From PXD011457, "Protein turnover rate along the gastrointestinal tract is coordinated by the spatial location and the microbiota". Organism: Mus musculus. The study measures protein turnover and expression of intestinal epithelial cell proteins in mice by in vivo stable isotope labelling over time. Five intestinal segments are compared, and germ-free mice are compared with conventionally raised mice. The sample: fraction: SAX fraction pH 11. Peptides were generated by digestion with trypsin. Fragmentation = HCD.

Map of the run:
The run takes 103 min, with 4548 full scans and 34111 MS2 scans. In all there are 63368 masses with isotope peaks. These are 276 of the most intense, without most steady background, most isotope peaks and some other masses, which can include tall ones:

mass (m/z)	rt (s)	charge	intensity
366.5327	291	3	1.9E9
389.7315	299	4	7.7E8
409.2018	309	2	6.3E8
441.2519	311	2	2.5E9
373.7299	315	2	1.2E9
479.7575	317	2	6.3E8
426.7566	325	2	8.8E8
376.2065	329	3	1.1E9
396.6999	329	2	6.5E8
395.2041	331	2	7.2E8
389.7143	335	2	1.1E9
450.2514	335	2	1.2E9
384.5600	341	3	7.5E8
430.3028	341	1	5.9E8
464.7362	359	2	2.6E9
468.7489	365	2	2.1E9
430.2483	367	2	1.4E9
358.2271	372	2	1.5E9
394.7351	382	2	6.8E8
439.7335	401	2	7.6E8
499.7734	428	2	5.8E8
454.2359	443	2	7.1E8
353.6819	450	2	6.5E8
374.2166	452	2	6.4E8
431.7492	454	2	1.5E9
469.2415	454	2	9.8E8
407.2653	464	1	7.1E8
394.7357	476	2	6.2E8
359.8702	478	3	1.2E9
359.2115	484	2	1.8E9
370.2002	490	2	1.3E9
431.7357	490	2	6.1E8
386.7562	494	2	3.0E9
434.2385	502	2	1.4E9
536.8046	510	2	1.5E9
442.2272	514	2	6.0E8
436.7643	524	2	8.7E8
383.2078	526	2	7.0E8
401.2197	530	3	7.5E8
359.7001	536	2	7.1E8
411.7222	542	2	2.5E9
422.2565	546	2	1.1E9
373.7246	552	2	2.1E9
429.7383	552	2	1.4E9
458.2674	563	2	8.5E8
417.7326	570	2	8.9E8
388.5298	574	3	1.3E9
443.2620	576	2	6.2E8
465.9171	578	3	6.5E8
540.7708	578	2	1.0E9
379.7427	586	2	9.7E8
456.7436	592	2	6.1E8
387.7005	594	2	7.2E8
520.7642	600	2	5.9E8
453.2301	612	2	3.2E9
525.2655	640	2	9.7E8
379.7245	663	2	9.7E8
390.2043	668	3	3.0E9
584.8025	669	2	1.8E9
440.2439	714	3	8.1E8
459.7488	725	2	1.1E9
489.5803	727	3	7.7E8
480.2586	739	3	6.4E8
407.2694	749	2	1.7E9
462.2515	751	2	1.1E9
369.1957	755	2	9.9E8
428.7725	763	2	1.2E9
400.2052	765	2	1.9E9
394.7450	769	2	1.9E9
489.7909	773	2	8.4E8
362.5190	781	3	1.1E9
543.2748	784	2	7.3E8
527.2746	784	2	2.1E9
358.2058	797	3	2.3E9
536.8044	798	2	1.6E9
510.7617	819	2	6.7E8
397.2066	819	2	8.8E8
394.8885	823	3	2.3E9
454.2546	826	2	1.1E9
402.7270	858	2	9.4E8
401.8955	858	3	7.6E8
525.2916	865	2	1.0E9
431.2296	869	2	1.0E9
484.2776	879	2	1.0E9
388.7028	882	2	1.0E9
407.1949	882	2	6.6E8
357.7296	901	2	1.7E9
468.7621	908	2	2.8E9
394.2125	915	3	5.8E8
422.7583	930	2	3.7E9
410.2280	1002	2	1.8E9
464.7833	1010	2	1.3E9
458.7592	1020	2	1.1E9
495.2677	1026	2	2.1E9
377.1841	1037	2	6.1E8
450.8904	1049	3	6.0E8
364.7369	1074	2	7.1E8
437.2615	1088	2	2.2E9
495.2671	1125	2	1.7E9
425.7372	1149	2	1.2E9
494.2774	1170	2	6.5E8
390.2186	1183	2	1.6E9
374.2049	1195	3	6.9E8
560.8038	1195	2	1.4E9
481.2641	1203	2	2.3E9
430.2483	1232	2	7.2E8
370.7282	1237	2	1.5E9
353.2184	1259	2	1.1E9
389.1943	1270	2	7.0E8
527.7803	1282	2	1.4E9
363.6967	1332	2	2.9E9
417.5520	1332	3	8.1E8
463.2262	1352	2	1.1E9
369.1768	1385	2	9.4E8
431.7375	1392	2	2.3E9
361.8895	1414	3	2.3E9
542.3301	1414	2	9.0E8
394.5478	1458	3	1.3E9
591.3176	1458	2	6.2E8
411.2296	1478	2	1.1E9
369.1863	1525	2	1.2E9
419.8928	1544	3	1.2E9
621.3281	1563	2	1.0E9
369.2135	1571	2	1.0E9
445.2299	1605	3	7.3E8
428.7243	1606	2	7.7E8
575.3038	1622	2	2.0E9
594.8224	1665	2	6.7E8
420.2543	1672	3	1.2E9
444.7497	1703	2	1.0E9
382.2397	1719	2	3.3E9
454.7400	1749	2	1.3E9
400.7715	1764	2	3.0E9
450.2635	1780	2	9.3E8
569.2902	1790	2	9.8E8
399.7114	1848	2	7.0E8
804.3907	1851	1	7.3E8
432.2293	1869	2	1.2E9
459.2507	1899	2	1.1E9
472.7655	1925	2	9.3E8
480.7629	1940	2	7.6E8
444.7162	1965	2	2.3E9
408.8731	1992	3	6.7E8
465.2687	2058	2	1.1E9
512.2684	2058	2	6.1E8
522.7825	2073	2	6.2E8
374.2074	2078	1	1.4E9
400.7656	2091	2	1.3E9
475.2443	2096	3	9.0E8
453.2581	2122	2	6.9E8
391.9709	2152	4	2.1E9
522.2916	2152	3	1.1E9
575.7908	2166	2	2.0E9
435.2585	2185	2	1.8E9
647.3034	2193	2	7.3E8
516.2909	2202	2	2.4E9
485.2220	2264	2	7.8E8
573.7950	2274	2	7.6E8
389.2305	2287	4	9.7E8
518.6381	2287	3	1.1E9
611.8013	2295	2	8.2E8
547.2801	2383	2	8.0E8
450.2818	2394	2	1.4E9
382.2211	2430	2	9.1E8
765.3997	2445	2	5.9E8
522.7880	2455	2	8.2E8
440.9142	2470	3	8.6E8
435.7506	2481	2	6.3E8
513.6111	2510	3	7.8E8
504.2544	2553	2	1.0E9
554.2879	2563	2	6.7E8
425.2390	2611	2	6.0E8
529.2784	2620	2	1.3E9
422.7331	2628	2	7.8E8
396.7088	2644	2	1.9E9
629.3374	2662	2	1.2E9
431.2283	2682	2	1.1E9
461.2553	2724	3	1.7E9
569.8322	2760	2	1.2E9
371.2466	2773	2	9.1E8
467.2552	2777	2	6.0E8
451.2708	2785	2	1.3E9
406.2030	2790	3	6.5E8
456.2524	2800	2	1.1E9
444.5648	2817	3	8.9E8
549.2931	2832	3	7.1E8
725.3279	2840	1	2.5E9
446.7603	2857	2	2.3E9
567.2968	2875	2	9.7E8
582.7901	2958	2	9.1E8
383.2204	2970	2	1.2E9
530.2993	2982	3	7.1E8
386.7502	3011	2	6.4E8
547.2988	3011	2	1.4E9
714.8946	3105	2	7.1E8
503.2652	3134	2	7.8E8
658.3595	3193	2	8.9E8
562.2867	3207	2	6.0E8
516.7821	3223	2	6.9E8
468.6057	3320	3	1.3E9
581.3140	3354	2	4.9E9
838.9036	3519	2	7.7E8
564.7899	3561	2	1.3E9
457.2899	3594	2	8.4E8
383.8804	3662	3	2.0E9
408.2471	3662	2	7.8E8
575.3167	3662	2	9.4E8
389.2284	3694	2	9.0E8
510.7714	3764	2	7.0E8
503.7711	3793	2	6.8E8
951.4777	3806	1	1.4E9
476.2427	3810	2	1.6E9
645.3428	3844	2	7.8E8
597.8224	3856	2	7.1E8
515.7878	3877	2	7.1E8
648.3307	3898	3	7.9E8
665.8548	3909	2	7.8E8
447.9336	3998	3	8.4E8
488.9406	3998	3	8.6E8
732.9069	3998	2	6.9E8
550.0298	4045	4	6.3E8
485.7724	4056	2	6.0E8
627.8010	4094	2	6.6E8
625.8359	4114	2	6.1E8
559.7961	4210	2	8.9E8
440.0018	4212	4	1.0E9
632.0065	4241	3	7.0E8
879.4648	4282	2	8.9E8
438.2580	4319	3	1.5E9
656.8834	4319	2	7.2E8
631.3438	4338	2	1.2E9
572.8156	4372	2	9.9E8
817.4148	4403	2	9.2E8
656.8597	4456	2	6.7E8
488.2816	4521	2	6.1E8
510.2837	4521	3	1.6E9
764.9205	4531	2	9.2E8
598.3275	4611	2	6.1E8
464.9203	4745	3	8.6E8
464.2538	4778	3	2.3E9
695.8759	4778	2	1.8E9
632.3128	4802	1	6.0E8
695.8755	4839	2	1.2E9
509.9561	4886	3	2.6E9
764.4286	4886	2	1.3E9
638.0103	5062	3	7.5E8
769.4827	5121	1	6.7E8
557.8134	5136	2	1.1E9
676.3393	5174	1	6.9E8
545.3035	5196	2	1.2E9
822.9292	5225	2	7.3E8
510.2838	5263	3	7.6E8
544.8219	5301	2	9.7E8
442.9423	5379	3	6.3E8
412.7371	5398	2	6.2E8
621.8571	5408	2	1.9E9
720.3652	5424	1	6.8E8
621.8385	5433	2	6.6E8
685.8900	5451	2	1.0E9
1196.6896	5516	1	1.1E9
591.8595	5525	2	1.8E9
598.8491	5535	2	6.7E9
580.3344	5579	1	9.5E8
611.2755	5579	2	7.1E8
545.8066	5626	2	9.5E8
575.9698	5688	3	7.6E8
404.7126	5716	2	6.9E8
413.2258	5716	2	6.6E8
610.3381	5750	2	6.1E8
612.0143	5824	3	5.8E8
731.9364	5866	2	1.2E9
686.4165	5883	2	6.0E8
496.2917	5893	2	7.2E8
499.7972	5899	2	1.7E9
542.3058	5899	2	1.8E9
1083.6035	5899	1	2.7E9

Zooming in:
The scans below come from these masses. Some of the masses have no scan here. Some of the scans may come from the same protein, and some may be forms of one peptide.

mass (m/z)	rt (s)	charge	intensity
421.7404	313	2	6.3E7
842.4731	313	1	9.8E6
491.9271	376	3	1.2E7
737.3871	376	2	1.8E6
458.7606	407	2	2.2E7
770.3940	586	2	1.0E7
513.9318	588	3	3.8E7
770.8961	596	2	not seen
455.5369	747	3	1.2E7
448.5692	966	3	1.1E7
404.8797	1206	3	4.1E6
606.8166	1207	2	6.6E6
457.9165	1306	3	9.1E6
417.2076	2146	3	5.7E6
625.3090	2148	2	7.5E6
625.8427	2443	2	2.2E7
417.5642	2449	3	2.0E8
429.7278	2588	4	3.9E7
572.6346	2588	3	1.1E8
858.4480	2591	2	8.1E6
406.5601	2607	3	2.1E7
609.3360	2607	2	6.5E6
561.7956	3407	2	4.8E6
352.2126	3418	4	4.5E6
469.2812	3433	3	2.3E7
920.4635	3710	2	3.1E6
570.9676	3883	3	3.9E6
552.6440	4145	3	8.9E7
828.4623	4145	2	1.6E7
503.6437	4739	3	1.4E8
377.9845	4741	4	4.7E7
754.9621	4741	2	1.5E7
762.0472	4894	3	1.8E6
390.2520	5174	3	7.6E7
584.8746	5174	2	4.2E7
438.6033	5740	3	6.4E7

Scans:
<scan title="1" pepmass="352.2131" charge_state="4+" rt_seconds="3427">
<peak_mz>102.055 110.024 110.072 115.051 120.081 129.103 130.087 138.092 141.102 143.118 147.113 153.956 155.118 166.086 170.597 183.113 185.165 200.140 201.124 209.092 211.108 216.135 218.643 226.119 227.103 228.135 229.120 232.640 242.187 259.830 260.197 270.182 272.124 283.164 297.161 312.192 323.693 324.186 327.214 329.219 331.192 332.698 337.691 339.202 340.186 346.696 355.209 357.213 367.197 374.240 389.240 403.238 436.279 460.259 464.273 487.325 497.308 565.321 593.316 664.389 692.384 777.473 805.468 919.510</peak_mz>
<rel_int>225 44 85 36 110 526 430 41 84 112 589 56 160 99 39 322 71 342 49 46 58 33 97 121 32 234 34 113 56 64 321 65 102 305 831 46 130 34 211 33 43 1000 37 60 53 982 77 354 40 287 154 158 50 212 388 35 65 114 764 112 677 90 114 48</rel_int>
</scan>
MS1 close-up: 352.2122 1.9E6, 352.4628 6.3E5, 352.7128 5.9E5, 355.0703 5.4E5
Proposed peptide: GIRHEVININLK
Assignment confidence: 0.99
Alternative assignments: none in contention
Interpreted peaks:
b6^2+ 346.696
b5^2+ 297.161
b5 593.316
b6 692.384
y1 147.113
y1-H2O 129.103
y1-NH3 130.087
b4 464.273
y3-NH3 357.213
internal-IN-CO 200.140
y2 260.197
y3 374.240
internal-IN 228.135
immonium E 102.055
b8^2+ 460.259
b3 327.214
b7^2+ 403.238
b7 805.468
a5 565.321
b4^2+ 232.640
a2 143.118
a6 664.389
a7 777.473
immonium H 110.072
internal-EV-H2O 211.108
y2-H2O 242.187
a4 436.279
internal-EV-CO 201.124
b8 919.510
b6-H2O^2+ 337.691
y4 487.325
internal-EV 229.120

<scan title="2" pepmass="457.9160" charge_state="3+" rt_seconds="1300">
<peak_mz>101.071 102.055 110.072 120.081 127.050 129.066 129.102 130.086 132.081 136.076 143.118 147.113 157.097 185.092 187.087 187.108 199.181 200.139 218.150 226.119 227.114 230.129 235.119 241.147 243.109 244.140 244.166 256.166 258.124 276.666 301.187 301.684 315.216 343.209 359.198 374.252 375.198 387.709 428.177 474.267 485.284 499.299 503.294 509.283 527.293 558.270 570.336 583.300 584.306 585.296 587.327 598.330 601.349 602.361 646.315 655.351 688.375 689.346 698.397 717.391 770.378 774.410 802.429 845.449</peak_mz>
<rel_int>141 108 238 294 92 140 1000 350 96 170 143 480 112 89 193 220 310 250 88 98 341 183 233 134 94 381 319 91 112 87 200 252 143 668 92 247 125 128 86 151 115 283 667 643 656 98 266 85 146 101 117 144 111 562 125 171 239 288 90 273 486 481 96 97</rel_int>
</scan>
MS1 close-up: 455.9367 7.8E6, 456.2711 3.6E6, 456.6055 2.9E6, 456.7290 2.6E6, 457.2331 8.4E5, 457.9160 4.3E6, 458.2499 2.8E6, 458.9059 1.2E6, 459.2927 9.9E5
Proposed peptide: SRVPSAGDVERAK
Assignment confidence: 0.99
Alternative assignments: none in contention
Interpreted peaks:
y1-H2O 129.102
b3 343.209
y4 503.294
b5 527.293
b5-H2O 509.283
y5 602.361
b8 770.378
y7 774.410
y1 147.113
b2 244.140
y1-NH3 130.086
b2-NH3 227.114
a5 499.299
y6 717.391
a6 570.336
y5^2+ 301.684
y2-H2O 200.139
y3 374.252
b7 655.351
b6 598.330
a3 315.216
internal-AG-CO 101.071
internal-AG 129.066
y7^2+ 387.709
y4-H2O 485.284
internal-PS-CO 157.097
immonium E 102.055
y8 845.449
y6^2+ 359.198
internal-PS 185.092
y2 218.150
internal-PSAGD 428.177

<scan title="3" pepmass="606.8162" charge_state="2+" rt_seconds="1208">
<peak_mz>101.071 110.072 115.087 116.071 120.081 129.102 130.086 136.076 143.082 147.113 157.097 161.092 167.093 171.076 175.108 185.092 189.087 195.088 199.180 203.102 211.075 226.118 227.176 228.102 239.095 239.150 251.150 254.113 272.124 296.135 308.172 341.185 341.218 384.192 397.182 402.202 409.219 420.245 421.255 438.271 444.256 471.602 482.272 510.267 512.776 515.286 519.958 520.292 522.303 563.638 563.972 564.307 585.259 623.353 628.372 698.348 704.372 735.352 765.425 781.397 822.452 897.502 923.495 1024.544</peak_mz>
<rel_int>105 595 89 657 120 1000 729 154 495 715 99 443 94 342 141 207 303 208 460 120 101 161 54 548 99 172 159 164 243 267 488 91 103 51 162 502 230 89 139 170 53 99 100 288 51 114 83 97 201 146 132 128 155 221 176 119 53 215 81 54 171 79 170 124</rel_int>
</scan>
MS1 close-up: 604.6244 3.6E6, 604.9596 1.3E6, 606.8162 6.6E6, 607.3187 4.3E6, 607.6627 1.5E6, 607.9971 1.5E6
Proposed peptide: TSGRIHETSPK
Assignment confidence: 0.85
Alternative assignments: another sequence or form [0.15]
Interpreted peaks:
y1-H2O 129.102
y1-NH3 130.086
y1 147.113
immonium H 110.072
b3-H2O 228.102
b4 402.202
a2 161.092
b2-H2O 171.076
b2 189.087
y9 1024.544
y6 698.348
b5 515.286
b7 781.397
y9^2+ 512.776
b4-H2O 384.192

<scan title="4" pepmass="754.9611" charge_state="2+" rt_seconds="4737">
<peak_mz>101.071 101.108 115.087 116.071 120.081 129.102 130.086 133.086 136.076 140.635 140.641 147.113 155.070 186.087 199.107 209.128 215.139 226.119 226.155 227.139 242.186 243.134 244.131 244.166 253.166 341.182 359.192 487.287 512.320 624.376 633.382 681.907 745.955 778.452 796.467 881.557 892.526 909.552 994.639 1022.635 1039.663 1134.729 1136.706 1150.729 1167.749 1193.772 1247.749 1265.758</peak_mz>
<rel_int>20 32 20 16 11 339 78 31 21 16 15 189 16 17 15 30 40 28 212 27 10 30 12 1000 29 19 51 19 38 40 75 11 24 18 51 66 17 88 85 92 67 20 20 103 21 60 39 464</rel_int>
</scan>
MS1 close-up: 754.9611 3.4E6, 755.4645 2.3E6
Proposed peptide: ELLRVGQLLKDPK
Assignment confidence: 0.99
Alternative assignments: none in contention
Interpreted peaks:
y2 244.166
b11 1265.758
y1-H2O 129.102
y2-H2O 226.155
y1 147.113
b10 1150.729
b9 1022.635
b8 909.552
a9 994.639
y1-NH3 130.086
b11^2+ 633.382
a8 881.557
b7 796.467
y3 359.192
a2 215.139
b11-H2O^2+ 624.376
b11-H2O 1247.749
b4 512.320
immonium K 101.108
b2 243.134
y2-NH3 227.139
precursor-H2O^2+ 745.955
immonium Q 101.071
y3-H2O 341.182
y4 487.287
b7-H2O 778.452
internal-GQ 186.087
b8-NH3 892.526
internal-KD 244.131
b12^2+ 681.907
internal-LK 242.186

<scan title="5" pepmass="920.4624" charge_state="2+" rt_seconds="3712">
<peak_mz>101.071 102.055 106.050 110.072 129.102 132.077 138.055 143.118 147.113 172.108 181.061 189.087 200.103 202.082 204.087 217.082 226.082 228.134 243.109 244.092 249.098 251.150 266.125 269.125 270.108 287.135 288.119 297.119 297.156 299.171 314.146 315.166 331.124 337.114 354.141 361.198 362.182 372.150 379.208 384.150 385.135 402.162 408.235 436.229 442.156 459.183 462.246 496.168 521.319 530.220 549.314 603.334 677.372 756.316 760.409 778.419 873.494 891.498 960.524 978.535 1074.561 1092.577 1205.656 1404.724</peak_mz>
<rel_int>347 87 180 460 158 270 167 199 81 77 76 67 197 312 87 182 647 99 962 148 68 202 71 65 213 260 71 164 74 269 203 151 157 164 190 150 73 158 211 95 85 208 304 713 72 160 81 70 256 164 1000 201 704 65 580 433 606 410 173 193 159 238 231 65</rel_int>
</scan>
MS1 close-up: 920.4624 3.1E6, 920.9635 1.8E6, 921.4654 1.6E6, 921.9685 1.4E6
Proposed peptide: AVQHLQTISNLSENQAS
Assignment confidence: 0.99
Alternative assignments: none in contention
Interpreted peaks:
b5 549.314
internal-NQ 243.109
b4 436.229
b6 677.372
internal-EN-H2O 226.082
b8-H2O 873.494
b7-H2O 760.409
immonium H 110.072
b7 778.419
b8 891.498
immonium Q 101.071
internal-SN 202.082
a4 408.235
b3 299.171
y3-H2O 287.135
a5 521.319
b10 1092.577
b11 1205.656
internal-QHL 379.208
y4-NH3 402.162
internal-NQA 314.146
internal-HL 251.150
b11^2+ 603.334
a2 143.118
internal-QA 200.103
b9 978.535
internal-ENQ-H2O 354.141
internal-SE 217.082
y1 106.050
b9-H2O 960.524
y5-H2O 530.220
internal-SENQ 459.183
b10-H2O 1074.561
internal-ENQ 372.150
internal-SEN 331.124
internal-ISN 315.166
internal-EN 244.092
internal-VQ 228.134
immonium E 102.055
internal-QA-CO 172.108
internal-ISN-H2O 297.156
y3-NH3 288.119
internal-QH 266.125
internal-SE-CO 189.087

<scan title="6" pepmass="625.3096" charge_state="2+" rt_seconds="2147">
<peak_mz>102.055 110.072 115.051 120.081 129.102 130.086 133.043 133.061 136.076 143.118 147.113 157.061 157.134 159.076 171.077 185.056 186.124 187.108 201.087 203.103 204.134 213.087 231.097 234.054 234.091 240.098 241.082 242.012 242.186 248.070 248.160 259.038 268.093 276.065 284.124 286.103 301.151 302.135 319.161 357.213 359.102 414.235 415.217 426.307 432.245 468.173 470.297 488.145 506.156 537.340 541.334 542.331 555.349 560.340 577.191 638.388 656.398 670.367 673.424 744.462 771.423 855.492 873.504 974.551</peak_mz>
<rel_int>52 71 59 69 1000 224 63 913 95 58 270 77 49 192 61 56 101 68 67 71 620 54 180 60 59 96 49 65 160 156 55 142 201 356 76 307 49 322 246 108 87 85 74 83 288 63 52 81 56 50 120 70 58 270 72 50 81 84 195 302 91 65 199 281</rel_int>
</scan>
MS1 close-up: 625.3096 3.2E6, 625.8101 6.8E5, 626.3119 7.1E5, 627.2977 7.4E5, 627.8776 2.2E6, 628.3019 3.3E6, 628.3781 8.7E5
Proposed peptide: DC[Carbamidomethyl]TEALKLDGK
Assignment confidence: 0.99
Alternative assignments: none in contention
Interpreted peaks:
y1-H2O 129.102
y2 204.134
b2 276.065
y3-NH3 302.135
y7 744.462
y4 432.245
y9 974.551
y1 147.113
y5 560.340
y3 319.161
y1-NH3 130.086
y8 873.504
y6 673.424
internal-TE 231.097
internal-LK 242.186
a2 248.070
internal-KLD 357.213
y2-H2O 186.124
b3-H2O 359.102
y4-H2O 414.235
internal-ALKL 426.307
b4-H2O 488.145
y6-NH3 656.398
y4-NH3 415.217
b5 577.191
internal-TE-CO 203.103
y5-H2O 542.331
y2-NH3 187.108
internal-EA 201.087
y8-H2O 855.492
immonium C(cam) 133.043
b4 506.156
internal-TE-H2O 213.087
immonium E 102.055
internal-LKLD 470.297
y3-H2O 301.151

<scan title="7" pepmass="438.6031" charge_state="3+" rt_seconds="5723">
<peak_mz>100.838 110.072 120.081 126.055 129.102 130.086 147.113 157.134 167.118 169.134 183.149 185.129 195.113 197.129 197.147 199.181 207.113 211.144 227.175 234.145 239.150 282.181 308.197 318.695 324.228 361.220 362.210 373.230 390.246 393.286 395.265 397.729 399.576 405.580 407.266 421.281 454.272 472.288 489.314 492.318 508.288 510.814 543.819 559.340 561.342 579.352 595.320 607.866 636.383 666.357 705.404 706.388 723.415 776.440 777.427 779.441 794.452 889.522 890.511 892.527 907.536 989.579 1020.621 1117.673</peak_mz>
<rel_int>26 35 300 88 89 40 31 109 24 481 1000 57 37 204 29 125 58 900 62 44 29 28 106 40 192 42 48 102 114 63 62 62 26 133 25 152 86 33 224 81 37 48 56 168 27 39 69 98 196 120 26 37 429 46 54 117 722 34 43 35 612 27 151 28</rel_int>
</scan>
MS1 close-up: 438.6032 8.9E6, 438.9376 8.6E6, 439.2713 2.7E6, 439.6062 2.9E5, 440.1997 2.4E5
Proposed peptide: VPPLIASFVRSK
Assignment confidence: 0.99
Alternative assignments: none in contention
Interpreted peaks:
internal-PL-CO 183.149
internal-PL 211.144
y7 794.452
y8 907.536
a2 169.134
y6 723.415
immonium F 120.081
y4 489.314
b2 197.129
y5 636.383
internal-PLI 324.228
y10^2+ 559.340
internal-PPLI 421.281
y9 1020.621
y11^3+ 405.580
internal-LI-CO 199.181
y3 390.246
internal-IA-CO 157.134
internal-PPL 308.197
y10^3+ 373.230
y11^2+ 607.866
y1-H2O 129.102
y8^2+ 454.272
internal-PPLIA 492.318
internal-LI 227.175
y7^2+ 397.729
internal-PLIA 395.265
internal-IA 185.129
y7-NH3 777.427
y6^2+ 362.210
y9^2+ 510.814
y7-H2O 776.440
y2 234.145
y8-NH3 890.511
y5^2+ 318.695
y1-NH3 130.086
internal-PPLIAS 579.352
internal-PP 195.113
y6-NH3 706.388
y8-H2O 889.522
y4-NH3 472.288
y1 147.113
y10 1117.673
y6-H2O 705.404
b4 407.266
internal-PP-CO 167.118

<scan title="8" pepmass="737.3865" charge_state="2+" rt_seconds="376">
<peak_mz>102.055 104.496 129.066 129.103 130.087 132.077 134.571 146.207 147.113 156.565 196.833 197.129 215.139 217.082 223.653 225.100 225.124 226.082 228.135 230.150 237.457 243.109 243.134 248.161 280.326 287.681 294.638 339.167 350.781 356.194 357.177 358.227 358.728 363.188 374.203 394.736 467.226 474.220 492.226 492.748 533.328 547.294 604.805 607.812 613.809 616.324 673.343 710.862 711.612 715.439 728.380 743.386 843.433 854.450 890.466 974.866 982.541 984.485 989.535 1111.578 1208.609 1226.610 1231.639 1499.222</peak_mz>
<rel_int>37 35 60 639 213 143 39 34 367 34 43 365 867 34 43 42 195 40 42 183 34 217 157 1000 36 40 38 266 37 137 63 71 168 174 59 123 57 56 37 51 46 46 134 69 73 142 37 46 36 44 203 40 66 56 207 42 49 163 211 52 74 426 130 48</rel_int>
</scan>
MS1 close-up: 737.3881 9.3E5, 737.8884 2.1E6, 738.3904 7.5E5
Proposed peptide: EINQVNRKEDTK
Assignment confidence: 0.99
Alternative assignments: none in contention
Interpreted peaks:
y2 248.161
a2 215.139
y1-H2O 129.103
b10 1226.610
y1 147.113
b3-H2O 339.167
internal-NQ 243.109
y1-NH3 130.087
y8 989.535
y7 890.466
precursor-H2O^2+ 728.380
b2-H2O 225.124
y2-H2O 230.150
y3 363.188
b2 243.134
y10^2+ 616.324
internal-INQ 356.194
b10-H2O^2+ 604.805
y10 1231.639
b10-H2O 1208.609
b10^2+ 613.809
y10-NH3^2+ 607.812
b3 357.177
b4-H2O 467.226
b7 854.450
y4-H2O 474.220
b9 1111.578
b8 982.541
b9-H2O^2+ 547.294
internal-IN 228.135
a1 102.055
y4 492.226
internal-DT 217.082

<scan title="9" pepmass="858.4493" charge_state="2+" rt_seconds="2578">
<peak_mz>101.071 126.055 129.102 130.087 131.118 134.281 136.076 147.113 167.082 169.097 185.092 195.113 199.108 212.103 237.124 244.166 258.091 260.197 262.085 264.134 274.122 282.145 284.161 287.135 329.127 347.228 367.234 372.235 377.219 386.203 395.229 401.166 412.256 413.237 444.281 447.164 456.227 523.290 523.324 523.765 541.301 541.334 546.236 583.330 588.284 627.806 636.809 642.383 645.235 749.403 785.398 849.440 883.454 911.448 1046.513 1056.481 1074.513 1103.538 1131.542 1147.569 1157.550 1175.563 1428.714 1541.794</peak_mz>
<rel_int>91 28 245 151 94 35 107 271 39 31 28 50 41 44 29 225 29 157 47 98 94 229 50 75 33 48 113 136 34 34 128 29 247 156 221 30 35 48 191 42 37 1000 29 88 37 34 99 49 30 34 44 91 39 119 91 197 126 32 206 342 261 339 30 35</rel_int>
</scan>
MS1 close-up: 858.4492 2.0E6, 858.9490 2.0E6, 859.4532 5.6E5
Proposed peptide: SKRPNPC[Carbamidomethyl]AYTPPSLK
Assignment confidence: 0.99
Alternative assignments: none in contention
Interpreted peaks:
y5 541.334
a10 1147.569
b10 1175.563
y1 147.113
b10-H2O 1157.550
y1-H2O 129.102
internal-PPS 282.145
y4 444.281
y5-H2O 523.324
y2 260.197
y1-NH3 130.087
b3 372.235
internal-PPSL 395.229
b9 1074.513
b8 911.448
immonium Y 136.076
b11^2+ 636.809
internal-PPS-H2O 264.134
a9 1046.513
precursor-H2O^2+ 849.440
b5 583.330
internal-PP 195.113
y6 642.383
y3 347.228
internal-PN 212.103
b14^2+ 785.398
b2-NH3 199.108
a8 883.454
internal-PS-H2O 167.082
b10^2+ 588.284
b8^2+ 456.227
b11-H2O^2+ 627.806
internal-PC[Carbamidomethyl]A 329.127
internal-PC[Carbamidomethyl] 258.091
internal-PS 185.092

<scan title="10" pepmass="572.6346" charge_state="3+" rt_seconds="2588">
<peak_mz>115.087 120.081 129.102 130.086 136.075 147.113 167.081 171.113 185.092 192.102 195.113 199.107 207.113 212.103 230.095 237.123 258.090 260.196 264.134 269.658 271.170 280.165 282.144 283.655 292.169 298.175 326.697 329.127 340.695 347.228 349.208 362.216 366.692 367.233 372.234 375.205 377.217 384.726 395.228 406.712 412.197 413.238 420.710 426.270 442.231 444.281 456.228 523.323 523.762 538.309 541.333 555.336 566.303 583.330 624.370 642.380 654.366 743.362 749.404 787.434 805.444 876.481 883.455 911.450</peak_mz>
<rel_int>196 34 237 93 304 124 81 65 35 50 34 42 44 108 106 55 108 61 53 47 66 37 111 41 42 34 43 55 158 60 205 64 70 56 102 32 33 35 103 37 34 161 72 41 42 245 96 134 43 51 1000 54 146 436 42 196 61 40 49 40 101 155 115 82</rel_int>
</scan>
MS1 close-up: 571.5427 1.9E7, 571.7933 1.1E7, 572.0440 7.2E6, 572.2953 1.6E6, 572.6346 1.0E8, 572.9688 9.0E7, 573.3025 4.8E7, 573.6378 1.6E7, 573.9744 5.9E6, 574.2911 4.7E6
The same neutral mass as scan 9, in a different charge state and at about the same time. The peaks in common include scan 9's b8, b8^2+, y1, y2, y3, y4, y5 and y6.
Proposed peptide: SKRPNPC[Carbamidomethyl]AYTPPSLK
Assignment confidence: 0.99
Alternative assignments: none in contention
Interpreted peaks:
y5 541.333
b5 583.330
immonium Y 136.075
y4 444.281
y1-H2O 129.102
y6 642.380
b6^2+ 340.695
y8 876.481
b5-NH3 566.303
y5-H2O 523.323
y1 147.113
a8 883.455
internal-PPS 282.144
internal-PN 212.103
internal-PC[Carbamidomethyl] 258.090
internal-PC[Carbamidomethyl]-CO 230.095
internal-PPSL 395.228
b3 372.234
y7 805.444
b8^2+ 456.228
y1-NH3 130.086
b8 911.450
internal-PS-H2O 167.081
b7^2+ 420.710
y5^2+ 271.170
y2 260.196
y3 347.228
internal-PC[Carbamidomethyl]A 329.127
a5 555.336
internal-PPS-H2O 264.134
b5^2+ 292.169
b2-NH3 199.107
y6-H2O 624.370
y4-H2O 426.270
b5-NH3^2+ 283.655
y7-H2O 787.434
internal-PSL-H2O 280.165
internal-PS 185.092
b7-NH3^2+ 412.197
internal-PSL 298.175
internal-PP 195.113

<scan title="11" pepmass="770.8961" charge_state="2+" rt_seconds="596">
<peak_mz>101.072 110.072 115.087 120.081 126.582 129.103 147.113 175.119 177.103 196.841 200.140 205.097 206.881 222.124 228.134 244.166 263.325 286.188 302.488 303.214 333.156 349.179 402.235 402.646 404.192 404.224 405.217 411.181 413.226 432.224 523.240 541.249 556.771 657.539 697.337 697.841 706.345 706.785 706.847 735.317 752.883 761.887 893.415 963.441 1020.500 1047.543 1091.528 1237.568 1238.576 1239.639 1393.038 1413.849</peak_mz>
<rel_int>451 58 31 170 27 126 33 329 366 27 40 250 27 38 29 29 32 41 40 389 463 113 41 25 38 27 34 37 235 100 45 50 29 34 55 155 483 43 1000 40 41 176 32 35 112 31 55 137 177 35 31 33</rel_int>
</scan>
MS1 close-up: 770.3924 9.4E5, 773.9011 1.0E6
Proposed peptide: GFQVAPDRHNDRK picked at isotope +1
Assignment confidence: 0.99
Alternative assignments: none in contention
Interpreted peaks:
b3 333.156
immonium Q 101.072
y2 303.214
a2 177.103
b2 205.097
y6^2+ 413.226
b11 13C 1238.576
immonium F 120.081
b12^2+ 13C 697.841
b11 1237.568
y1-H2O 129.103
y8-NH3 1020.500
b4 432.224
immonium H 110.072
b12^2+ 697.337
y9-NH3 1091.528
internal-DRHN 523.240
y2-NH3 286.188
internal-QV-CO 200.140
internal-PDRHND 735.317
y1 147.113
internal-QV 228.134
y6-H2O^2+ 404.224

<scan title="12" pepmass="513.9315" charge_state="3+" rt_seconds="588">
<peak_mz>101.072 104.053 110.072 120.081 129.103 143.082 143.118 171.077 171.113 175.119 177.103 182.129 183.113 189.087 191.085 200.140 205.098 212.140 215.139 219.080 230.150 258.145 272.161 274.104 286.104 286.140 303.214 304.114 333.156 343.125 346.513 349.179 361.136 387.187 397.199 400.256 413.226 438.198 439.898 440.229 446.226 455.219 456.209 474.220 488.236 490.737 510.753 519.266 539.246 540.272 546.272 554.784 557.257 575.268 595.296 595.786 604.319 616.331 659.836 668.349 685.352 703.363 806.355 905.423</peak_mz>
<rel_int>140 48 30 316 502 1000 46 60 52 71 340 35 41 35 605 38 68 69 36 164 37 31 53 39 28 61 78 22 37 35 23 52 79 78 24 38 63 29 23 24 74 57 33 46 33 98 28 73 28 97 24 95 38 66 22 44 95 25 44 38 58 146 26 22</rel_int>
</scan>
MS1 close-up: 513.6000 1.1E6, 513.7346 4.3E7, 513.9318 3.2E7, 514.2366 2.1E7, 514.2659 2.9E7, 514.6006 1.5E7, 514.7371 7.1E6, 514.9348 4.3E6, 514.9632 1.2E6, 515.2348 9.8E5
Proposed peptide: GFQVAPDRHNDRK
Assignment confidence: 0.99
Alternative assignments: none in contention
Interpreted peaks:
y1-H2O 129.103
a2 177.103
immonium F 120.081
immonium Q 101.072
y10^2+ 604.319
y9^2+ 554.784
y2 303.214
y8^2+ 519.266
b2 205.098
y6^2+ 413.226
y11-NH3^2+ 659.836
y11^2+ 668.349
b3 333.156
immonium H 110.072
y8-NH3^2+ 510.753
y9-NH3^2+ 546.272
internal-APDR 440.229

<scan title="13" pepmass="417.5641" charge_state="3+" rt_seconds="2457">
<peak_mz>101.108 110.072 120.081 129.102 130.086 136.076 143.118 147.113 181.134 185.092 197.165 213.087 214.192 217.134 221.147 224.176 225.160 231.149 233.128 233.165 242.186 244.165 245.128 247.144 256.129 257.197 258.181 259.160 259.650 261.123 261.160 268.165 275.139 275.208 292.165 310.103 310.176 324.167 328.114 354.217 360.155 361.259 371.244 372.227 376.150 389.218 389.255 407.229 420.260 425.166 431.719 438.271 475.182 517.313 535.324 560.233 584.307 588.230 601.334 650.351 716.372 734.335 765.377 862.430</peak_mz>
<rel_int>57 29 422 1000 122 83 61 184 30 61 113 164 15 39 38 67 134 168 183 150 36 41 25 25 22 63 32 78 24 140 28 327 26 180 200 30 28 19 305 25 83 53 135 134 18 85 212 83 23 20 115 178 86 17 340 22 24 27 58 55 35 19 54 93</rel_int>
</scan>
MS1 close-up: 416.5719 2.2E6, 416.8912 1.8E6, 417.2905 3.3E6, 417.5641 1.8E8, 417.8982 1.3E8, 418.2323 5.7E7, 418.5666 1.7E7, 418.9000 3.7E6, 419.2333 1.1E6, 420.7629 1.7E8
Proposed peptide: KLFPDDPYKK
Assignment confidence: 0.99
Alternative assignments: none in contention
Interpreted peaks:
y1-H2O 129.102
immonium F 120.081
y4 535.324
y4^2+ 268.165
internal-PDD 328.114
b3 389.255
b5-H2O^2+ 292.165
y1 147.113
internal-PY-CO 233.128
y2 275.208
y3 438.271
internal-PD 213.087
internal-LF-CO 233.165
internal-PY 261.123
b3-H2O 371.244
b3-NH3 372.227
b2-NH3 225.160
y1-NH3 130.086
y7^2+ 431.719
y7 862.430
internal-FPDD 475.182
internal-PYK 389.218
immonium Y 136.076
internal-FPD 360.155
b2-H2O 224.176
y2-H2O 257.197
internal-PD-CO 185.092
b5 601.334
a1 101.108
y5 650.351
y6 765.377
a3 361.259
internal-FP-CO 217.134
b2 242.186
y2-NH3 258.181
internal-LF 261.160
internal-PDDPY 588.230
internal-FP 245.128
y4-NH3^2+ 259.650
b5-NH3 584.307
y3-H2O 420.260
internal-PDDP 425.166
internal-DPY 376.150
y4-H2O 517.313
a2 214.192

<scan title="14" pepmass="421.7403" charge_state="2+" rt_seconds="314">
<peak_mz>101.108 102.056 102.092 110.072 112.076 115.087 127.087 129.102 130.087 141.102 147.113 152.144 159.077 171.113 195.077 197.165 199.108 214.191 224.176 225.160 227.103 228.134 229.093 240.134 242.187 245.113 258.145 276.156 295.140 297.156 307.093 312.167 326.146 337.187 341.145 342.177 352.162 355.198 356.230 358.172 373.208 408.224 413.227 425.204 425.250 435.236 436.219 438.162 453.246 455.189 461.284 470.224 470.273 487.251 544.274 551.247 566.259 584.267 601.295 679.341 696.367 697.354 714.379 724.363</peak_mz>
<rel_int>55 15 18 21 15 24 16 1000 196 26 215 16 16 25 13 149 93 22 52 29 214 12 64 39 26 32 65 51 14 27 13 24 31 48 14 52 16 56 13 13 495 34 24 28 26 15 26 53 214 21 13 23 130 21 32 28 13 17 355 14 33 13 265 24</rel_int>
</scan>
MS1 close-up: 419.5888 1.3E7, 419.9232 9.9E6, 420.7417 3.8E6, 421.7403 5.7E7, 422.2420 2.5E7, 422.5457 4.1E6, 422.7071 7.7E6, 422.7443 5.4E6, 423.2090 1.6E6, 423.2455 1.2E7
Proposed peptide: KLGGNPEK
Assignment confidence: 0.99
Alternative assignments: none in contention
Interpreted peaks:
y1-H2O 129.102
y3 373.208
y6 601.295
y7 714.379
y1 147.113
b5-NH3 453.246
internal-PE 227.103
y1-NH3 130.087
b5 470.273
internal-PE-CO 199.108
y2-H2O 258.145
internal-GGN 229.093
y3-H2O 355.198
a1 101.108
internal-LGGN 342.177
b2-H2O 224.176
y2 276.156
b7 696.367
y5 544.274
internal-GGNP 326.146
b2-NH3 225.160
b2 242.187
internal-LG 171.113
precursor-NH3^2+ 413.227
y4-NH3 470.224
a2 214.191
y4 487.251
y6-NH3 584.267
immonium E 102.056
b7-NH3 679.341
internal-NPE 341.145
b4 356.230
y7-NH3 697.354
internal-LGG 228.134

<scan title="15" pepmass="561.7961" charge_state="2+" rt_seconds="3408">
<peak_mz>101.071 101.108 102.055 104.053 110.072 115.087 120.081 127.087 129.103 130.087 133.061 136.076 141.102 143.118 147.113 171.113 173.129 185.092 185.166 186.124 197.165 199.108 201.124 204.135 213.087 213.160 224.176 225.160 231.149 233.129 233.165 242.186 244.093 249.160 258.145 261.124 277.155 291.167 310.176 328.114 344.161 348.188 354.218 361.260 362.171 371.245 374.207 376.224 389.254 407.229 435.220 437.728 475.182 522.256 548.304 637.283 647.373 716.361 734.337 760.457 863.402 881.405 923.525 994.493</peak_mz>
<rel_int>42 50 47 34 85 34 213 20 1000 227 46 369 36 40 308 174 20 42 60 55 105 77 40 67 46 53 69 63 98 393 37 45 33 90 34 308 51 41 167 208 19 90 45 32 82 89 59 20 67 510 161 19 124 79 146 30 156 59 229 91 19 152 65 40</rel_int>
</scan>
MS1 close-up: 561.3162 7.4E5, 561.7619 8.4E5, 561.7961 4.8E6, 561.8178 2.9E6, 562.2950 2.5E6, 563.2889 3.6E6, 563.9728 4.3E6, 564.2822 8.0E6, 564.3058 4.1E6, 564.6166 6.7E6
Relative to scan 13, this peptide measures about 128.09 Da lighter. Shared peaks include that scan's b2, b3 and y1. Shifted by that mass: scan 13's y3 to 310.176 (y2 here), y4 to 407.229 (y3 here), y5 to 522.256 (y4 here), y6 to 637.283 (y5 here), y7 to 734.337 (y6 here).
Proposed peptide: KLFPDDPYK
Assignment confidence: 0.99
Alternative assignments: none in contention
Interpreted peaks:
y1-H2O 129.103
y3 407.229
immonium Y 136.076
y1 147.113
y6 734.337
y1-NH3 130.087
immonium F 120.081
internal-PDD 328.114
y2 310.176
y7 881.405
internal-FPDD 475.182
b3-H2O 371.245
y4 522.256
b2-H2O 224.176
b3 389.254
b2-NH3 225.160
b6 716.361
a1 101.108
b2 242.186
y8 994.493
a3 361.260
y5 637.283
y7-H2O 863.402
Another precursor seems to contribute: TPYIVLSGSGK, 2+, precursor 561.31. Ions: b2 199.108, y2 204.135, y3 291.167, y4 348.188, b3 362.171, y5 435.220, y6 548.304, y7 647.373, y8 760.457, y9 923.525

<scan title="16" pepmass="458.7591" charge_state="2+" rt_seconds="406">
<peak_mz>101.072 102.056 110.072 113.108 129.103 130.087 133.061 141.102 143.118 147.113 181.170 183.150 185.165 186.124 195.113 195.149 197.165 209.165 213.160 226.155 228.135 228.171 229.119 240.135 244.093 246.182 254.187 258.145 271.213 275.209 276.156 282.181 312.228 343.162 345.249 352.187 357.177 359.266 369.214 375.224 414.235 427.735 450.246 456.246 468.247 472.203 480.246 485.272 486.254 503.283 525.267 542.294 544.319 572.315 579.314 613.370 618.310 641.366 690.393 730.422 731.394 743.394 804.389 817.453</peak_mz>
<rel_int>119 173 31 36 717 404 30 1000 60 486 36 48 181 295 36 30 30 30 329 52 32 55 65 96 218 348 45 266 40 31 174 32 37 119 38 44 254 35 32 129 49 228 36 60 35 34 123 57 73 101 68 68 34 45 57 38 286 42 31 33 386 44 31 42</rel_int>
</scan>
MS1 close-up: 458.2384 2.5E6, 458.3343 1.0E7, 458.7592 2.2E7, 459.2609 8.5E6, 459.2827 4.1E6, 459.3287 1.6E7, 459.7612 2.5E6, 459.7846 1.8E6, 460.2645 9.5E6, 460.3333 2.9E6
Proposed peptide: [Carbamidomethyl]-KLDQVEK
Assignment confidence: 0.85
Alternative assignments: another sequence or form [0.15]
Interpreted peaks:
y1-H2O 129.103
y1 147.113
y1-NH3 130.087
y6 731.394
b1 186.124
y5 618.310
y2-H2O 258.145
internal-LDQ 357.177
y2 276.156
immonium E 102.056
y3 375.224
internal-DQV 343.162
immonium Q 101.072
y4 503.283
y4-NH3 486.254
b4-NH3 525.267
b4 542.294
internal-LDQV 456.246
y4-H2O 485.272
b3 414.235
b5 641.366
a2 271.213
a5 613.370
precursor-NH3^2+ 450.246
internal-DQVE 472.203
b2-NH3 282.181

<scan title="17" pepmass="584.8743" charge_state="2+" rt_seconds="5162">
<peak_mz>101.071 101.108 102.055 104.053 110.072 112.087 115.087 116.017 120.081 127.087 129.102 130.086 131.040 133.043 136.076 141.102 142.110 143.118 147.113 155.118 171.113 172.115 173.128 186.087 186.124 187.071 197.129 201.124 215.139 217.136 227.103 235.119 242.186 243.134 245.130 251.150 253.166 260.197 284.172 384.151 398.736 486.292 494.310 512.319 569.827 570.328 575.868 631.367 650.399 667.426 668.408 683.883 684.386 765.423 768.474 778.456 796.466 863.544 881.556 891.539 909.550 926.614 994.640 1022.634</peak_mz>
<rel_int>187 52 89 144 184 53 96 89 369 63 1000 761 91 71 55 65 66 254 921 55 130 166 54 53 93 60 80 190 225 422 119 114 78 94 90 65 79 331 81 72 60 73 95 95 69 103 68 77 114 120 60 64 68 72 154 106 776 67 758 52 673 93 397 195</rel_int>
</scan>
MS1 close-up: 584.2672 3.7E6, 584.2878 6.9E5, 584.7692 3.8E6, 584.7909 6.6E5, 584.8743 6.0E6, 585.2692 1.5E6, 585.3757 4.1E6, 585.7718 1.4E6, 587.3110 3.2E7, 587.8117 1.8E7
Against scan 4, this peptide measures about 340.17 Da lighter. Recurring here: that scan's b2, b4, b7, b8, b9 and y1.
Proposed peptide: ELLRVGQLLK
Assignment confidence: 0.99
Alternative assignments: none in contention
Interpreted peaks:
y1-H2O 129.102
y1 147.113
b7 796.466
y1-NH3 130.086
a8 881.556
b8 909.550
a9 994.640
y2 260.197
a2 215.139
b9 1022.634
immonium Q 101.071
a7 768.474
b6-H2O 650.399
b7-H2O 778.456
b4 512.319
b4-H2O 494.310
b2 243.134
y8 926.614
a1 102.055
y2-H2O 242.186
precursor-H2O^2+ 575.868
b6 668.408
b7^2+ 398.736
internal-GQ 186.087
immonium R-NH3 112.087
b8-H2O 891.539
immonium K 101.108

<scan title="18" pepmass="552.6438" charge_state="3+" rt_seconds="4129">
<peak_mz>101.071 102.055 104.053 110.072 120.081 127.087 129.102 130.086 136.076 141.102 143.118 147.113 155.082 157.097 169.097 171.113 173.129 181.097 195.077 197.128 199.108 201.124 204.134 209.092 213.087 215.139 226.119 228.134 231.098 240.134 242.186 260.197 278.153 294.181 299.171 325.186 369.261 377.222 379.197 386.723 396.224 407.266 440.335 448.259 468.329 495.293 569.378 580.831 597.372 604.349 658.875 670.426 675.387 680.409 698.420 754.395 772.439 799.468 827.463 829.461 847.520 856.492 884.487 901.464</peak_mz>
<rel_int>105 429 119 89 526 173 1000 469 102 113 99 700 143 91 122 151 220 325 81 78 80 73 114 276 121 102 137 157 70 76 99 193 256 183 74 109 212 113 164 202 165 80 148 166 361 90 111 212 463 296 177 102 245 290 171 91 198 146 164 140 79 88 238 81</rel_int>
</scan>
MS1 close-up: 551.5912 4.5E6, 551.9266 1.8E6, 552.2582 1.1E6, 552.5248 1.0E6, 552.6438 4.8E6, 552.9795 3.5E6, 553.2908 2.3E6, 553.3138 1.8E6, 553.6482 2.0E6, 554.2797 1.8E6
Proposed peptide: EPLGVNAQGRQVFLK
Assignment confidence: 0.90
Alternative assignments: none in contention
Interpreted peaks:
y1-H2O 129.102
y1 147.113
immonium F 120.081
y1-NH3 130.086
a1 102.055
b2-H2O 209.092
y10^2+ 580.831
y2 260.197
y12^2+ 658.875
b4-H2O 379.197
y3^2+ 204.134
immonium Q 101.071
y2-H2O 242.186
a2 199.108
y3 407.266
y7 847.520
Another precursor seems to contribute: RVLVETEGPAGVAVMK, 3+, precursor 552.64. Ions: y2 278.153, b3 369.261, y3 377.222, y4 448.259, b4 468.329, b5 597.372, y6 604.349, y7 675.387, b6 698.420, y8 772.439, b7 827.463, y9 829.461, b8 884.487

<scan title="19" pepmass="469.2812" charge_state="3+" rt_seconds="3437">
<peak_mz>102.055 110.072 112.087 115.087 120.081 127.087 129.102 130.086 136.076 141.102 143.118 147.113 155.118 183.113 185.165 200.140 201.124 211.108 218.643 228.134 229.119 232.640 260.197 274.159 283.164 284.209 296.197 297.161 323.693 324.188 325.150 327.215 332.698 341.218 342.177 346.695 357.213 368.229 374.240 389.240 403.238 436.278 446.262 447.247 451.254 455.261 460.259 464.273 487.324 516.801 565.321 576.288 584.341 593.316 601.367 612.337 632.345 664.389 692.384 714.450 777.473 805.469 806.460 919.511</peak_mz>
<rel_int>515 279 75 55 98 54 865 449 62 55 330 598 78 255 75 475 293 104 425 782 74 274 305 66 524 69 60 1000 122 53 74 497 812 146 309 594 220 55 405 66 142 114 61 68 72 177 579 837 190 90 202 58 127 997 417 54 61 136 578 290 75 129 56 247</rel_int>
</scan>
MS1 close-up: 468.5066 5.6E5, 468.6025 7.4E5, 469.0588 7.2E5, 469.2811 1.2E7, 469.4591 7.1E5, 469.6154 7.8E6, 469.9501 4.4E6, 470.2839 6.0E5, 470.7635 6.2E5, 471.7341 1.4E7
Same neutral mass as scan 1, in a different charge state and at about the same time. The peaks in common include that scan's b7, b7^2+, b8, b8^2+, y1, y2, y3 and y4.
Proposed peptide: GIRHEVININLK
Assignment confidence: 0.99
Alternative assignments: none in contention
Interpreted peaks:
b5^2+ 297.161
b5 593.316
y1-H2O 129.102
b4 464.273
internal-IN 228.134
y1 147.113
b6^2+ 346.695
b8^2+ 460.259
b6 692.384
immonium E 102.055
b3 327.215
internal-IN-CO 200.140
y1-NH3 130.086
y5 601.367
y3 374.240
a2 143.118
internal-NIN 342.177
y2 260.197
internal-EV-CO 201.124
y6 714.450
immonium H 110.072
b4^2+ 232.640
b8 919.511
y3-NH3 357.213
a5 565.321
y4 487.324
internal-ININ 455.261
internal-INI 341.218
b7^2+ 403.238
a6 664.389
b7 805.469
y5-NH3 584.341
a4 436.278
internal-EV-H2O 211.108
b9^2+ 516.801
immonium R-NH3 112.087
a7 777.473
internal-EV 229.119
b8-H2O^2+ 451.254
b4-NH3 447.247
b4-H2O 446.262
b5-NH3 576.288

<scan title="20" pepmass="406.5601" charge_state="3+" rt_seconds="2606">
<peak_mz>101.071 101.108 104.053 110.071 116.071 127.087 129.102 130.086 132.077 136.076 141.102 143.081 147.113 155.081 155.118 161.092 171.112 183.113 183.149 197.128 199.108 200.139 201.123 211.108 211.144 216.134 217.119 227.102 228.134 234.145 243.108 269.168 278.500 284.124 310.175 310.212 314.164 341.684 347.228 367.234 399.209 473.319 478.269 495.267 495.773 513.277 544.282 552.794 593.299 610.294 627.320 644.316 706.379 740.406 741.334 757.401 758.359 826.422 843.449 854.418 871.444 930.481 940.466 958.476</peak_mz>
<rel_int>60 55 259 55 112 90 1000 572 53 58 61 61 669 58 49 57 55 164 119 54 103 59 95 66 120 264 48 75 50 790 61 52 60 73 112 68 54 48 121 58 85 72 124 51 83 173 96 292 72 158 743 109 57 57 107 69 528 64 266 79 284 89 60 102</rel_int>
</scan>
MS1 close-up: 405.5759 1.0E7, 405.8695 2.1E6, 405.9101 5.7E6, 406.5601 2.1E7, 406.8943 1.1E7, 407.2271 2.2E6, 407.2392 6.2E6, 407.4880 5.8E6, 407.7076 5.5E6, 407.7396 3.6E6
Proposed peptide: INQRLDMLSK
Assignment confidence: 0.99
Alternative assignments: none in contention
Interpreted peaks:
y1-H2O 129.102
y2 234.145
y1 147.113
y1-NH3 130.086
y9^2+ 552.794
b7 871.444
a7 843.449
y2-H2O 216.134
immonium M 104.053
internal-QRLD 513.277
internal-LS-H2O 183.113
y4 478.269
y3 347.228
y9-NH3^2+ 544.282
internal-LS 201.123
internal-NQR 399.209
y8^2+ 495.773
b7-NH3 854.418
y5 593.299
b2-NH3 211.108
internal-NQ 243.108
immonium Q 101.071
a2 200.139
b6 740.406
y6 706.379
immonium K 101.108
b4-NH3 495.267
b2 228.134
y2-NH3 217.119

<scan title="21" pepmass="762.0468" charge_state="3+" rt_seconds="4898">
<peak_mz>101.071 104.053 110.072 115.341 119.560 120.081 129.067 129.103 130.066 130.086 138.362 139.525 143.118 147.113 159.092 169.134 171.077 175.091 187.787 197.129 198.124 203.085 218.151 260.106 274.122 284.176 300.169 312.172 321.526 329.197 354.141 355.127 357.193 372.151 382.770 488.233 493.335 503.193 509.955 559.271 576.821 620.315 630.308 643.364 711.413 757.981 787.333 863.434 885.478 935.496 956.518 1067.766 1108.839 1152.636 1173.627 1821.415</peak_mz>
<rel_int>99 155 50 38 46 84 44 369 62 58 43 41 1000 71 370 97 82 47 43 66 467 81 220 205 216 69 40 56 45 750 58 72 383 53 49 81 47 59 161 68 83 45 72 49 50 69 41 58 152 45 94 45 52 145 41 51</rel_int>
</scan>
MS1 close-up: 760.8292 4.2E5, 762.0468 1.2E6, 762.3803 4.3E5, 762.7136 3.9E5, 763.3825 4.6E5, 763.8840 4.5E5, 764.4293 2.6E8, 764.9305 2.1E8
Proposed peptide: [Carbamidomethyl]-LWMAAMQQDPVASSHKIDAK
Assignment confidence: 0.65
Alternative assignments: another sequence or form [0.35]
Interpreted peaks:
a1 143.118
a2 329.197
b2 357.193
immonium W 159.092
y1-H2O 129.103
y2 218.151
internal-MAA 274.122
internal-MQ 260.106
immonium M 104.053
y8 885.478
y11 1152.636
immonium Q 101.071
internal-PV-CO 169.134
y9 956.518
y11^2+ 576.821
internal-MA 203.085
b3 488.233
b5 630.308
y1 147.113
b4 559.271
internal-PV 197.129
internal-MQQD 503.193
y1-NH3 130.086
y16^2+ 863.434
internal-QQD 372.151
y6 711.413
immonium H 110.072
internal-MA-CO 175.091

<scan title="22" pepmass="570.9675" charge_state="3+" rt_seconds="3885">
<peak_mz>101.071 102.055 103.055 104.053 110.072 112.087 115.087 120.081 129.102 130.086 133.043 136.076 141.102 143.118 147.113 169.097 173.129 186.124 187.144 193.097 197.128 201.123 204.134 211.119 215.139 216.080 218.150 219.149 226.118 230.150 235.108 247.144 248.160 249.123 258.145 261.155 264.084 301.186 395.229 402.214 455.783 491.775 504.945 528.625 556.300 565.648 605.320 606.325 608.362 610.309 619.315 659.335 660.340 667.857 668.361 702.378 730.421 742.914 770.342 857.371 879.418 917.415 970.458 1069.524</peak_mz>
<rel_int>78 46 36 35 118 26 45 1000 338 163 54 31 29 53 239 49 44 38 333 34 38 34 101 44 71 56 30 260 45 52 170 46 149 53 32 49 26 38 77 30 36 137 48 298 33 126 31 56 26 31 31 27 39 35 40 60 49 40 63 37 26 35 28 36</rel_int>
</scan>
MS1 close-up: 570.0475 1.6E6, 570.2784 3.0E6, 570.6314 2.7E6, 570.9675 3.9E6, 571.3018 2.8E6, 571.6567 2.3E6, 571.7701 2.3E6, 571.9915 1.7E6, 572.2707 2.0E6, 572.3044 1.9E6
Proposed peptide: unknown

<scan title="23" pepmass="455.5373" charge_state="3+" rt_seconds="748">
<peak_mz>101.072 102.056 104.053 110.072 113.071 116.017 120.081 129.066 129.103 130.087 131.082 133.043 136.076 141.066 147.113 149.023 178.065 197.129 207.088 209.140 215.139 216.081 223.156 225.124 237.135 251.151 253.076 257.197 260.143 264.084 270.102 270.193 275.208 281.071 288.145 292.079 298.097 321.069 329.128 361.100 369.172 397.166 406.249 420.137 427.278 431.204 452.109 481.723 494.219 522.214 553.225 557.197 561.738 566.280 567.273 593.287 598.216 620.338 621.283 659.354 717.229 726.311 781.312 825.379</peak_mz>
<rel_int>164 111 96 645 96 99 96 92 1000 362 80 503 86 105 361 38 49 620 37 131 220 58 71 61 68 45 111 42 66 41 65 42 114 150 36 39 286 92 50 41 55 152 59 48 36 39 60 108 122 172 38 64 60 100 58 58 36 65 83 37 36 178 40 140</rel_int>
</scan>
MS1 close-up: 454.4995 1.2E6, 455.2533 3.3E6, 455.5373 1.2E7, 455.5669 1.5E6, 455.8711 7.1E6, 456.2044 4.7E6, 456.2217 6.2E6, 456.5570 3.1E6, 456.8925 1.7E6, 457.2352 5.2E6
Proposed peptide: ELC[Carbamidomethyl]HVC[Carbamidomethyl]C[Carbamidomethyl]MKK
Assignment confidence: 0.99
Alternative assignments: none in contention
Interpreted peaks:
y1-H2O 129.103
immonium H 110.072
immonium C(cam) 133.043
y1-NH3 130.087
y1 147.113
a2 215.139
y5 726.311
b4-H2O 522.214
internal-C[Carbamidomethyl]HV 397.166
y6 825.379
y2 275.208
a1 102.056
y7^2+ 481.723
y4 566.280
immonium M 104.053
b5-H2O 621.283
internal-C[Carbamidomethyl]HVC[Carbamidomethyl] 557.197
b2-H2O 225.124
y8^2+ 561.738
internal-C[Carbamidomethyl]C[Carbamidomethyl]M 452.109
y3 406.249
internal-VC[Carbamidomethyl]C[Carbamidomethyl] 420.137
y2-H2O 257.197
b6-H2O 781.312
y8-NH3^2+ 553.225

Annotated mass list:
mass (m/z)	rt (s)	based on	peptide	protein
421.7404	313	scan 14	KLGGNPEK	Aco1
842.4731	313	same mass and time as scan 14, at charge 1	KLGGNPEK	Aco1
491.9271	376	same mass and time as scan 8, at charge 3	EINQVNRKEDTK	C1galt1
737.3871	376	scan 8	EINQVNRKEDTK	C1galt1
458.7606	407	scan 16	[Carbamidomethyl]-KLDQVEK	Atp5po
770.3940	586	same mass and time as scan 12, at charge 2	GFQVAPDRHNDRK	Aco1
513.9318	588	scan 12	GFQVAPDRHNDRK	Aco1
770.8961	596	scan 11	GFQVAPDRHNDRK picked at isotope +1	Aco1
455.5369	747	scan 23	ELC[Carbamidomethyl]HVC[Carbamidomethyl]C[Carbamidomethyl]MKK	Adam10
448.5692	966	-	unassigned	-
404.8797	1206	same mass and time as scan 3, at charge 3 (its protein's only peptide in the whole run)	TSGRIHETSPK	Mlh3 (rests on one peptide)
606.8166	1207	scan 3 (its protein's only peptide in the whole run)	TSGRIHETSPK	Mlh3 (rests on one peptide)
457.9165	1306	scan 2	SRVPSAGDVERAK	Tomm34
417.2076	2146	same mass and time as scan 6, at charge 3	DC[Carbamidomethyl]TEALKLDGK	Tomm34
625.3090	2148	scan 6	DC[Carbamidomethyl]TEALKLDGK	Tomm34
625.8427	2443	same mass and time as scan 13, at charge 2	KLFPDDPYKK	Gsto1
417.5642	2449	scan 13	KLFPDDPYKK	Gsto1
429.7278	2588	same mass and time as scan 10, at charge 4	SKRPNPC[Carbamidomethyl]AYTPPSLK	Ppp1r1b
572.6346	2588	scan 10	SKRPNPC[Carbamidomethyl]AYTPPSLK	Ppp1r1b
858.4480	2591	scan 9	SKRPNPC[Carbamidomethyl]AYTPPSLK	Ppp1r1b
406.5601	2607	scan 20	INQRLDMLSK	Akap8
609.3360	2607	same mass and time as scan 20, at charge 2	INQRLDMLSK	Akap8
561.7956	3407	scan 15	KLFPDDPYK	Gsto1
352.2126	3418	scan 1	GIRHEVININLK	Gsto1 (or a close relative)
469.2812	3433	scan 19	GIRHEVININLK	Gsto1 (or a close relative)
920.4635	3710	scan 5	AVQHLQTISNLSENQAS	Ppp1r1b
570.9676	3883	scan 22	unassigned	-
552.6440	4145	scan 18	EPLGVNAQGRQVFLK	Aco1
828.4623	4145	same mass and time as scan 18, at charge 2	EPLGVNAQGRQVFLK	Aco1
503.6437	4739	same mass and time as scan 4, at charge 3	ELLRVGQLLKDPK	Atp5po
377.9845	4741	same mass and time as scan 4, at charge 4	ELLRVGQLLKDPK	Atp5po
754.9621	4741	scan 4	ELLRVGQLLKDPK	Atp5po
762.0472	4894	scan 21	[Carbamidomethyl]-LWMAAMQQDPVASSHKIDAK (uncertain)	Gsto1, if the peptide is right
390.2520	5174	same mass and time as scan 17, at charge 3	ELLRVGQLLK	Atp5po
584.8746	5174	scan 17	ELLRVGQLLK	Atp5po
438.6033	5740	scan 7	VPPLIASFVRSK	Gsto1

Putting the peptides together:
- Scans 1, 7, 13, 15 and 19: 4 peptides of Glutathione S-transferase omega-1 (Gsto1, O09131). These scans cover residues 46-57, 101-110 and 123-134 of its 240 residues. 1 of the peptides could also come from a close relative. Scan 21 may belong here too.
- Scans 2 and 6: 2 peptides of Mitochondrial import receptor subunit TOM34 (Tomm34, Q9CYG7). These scans cover residues 182-194 and 249-259 of its 309 residues.
- Scans 4, 16 and 17: 3 peptides of ATP synthase peripheral stalk subunit OSCP, mitochondrial (Atp5po, Q9DB20). These scans cover residues 54-73 of its 213 residues.
- Scans 5, 9 and 10: 2 peptides of Protein phosphatase 1 regulatory subunit 1B (Ppp1r1b, Q60829). These scans cover residues 66-97 of its 194 residues.
- Scans 11, 12, 14 and 18: 3 peptides of Cytoplasmic aconitate hydratase (Aco1, P28271). These scans cover residues 106-113, 401-413 and 573-587 of its 889 residues.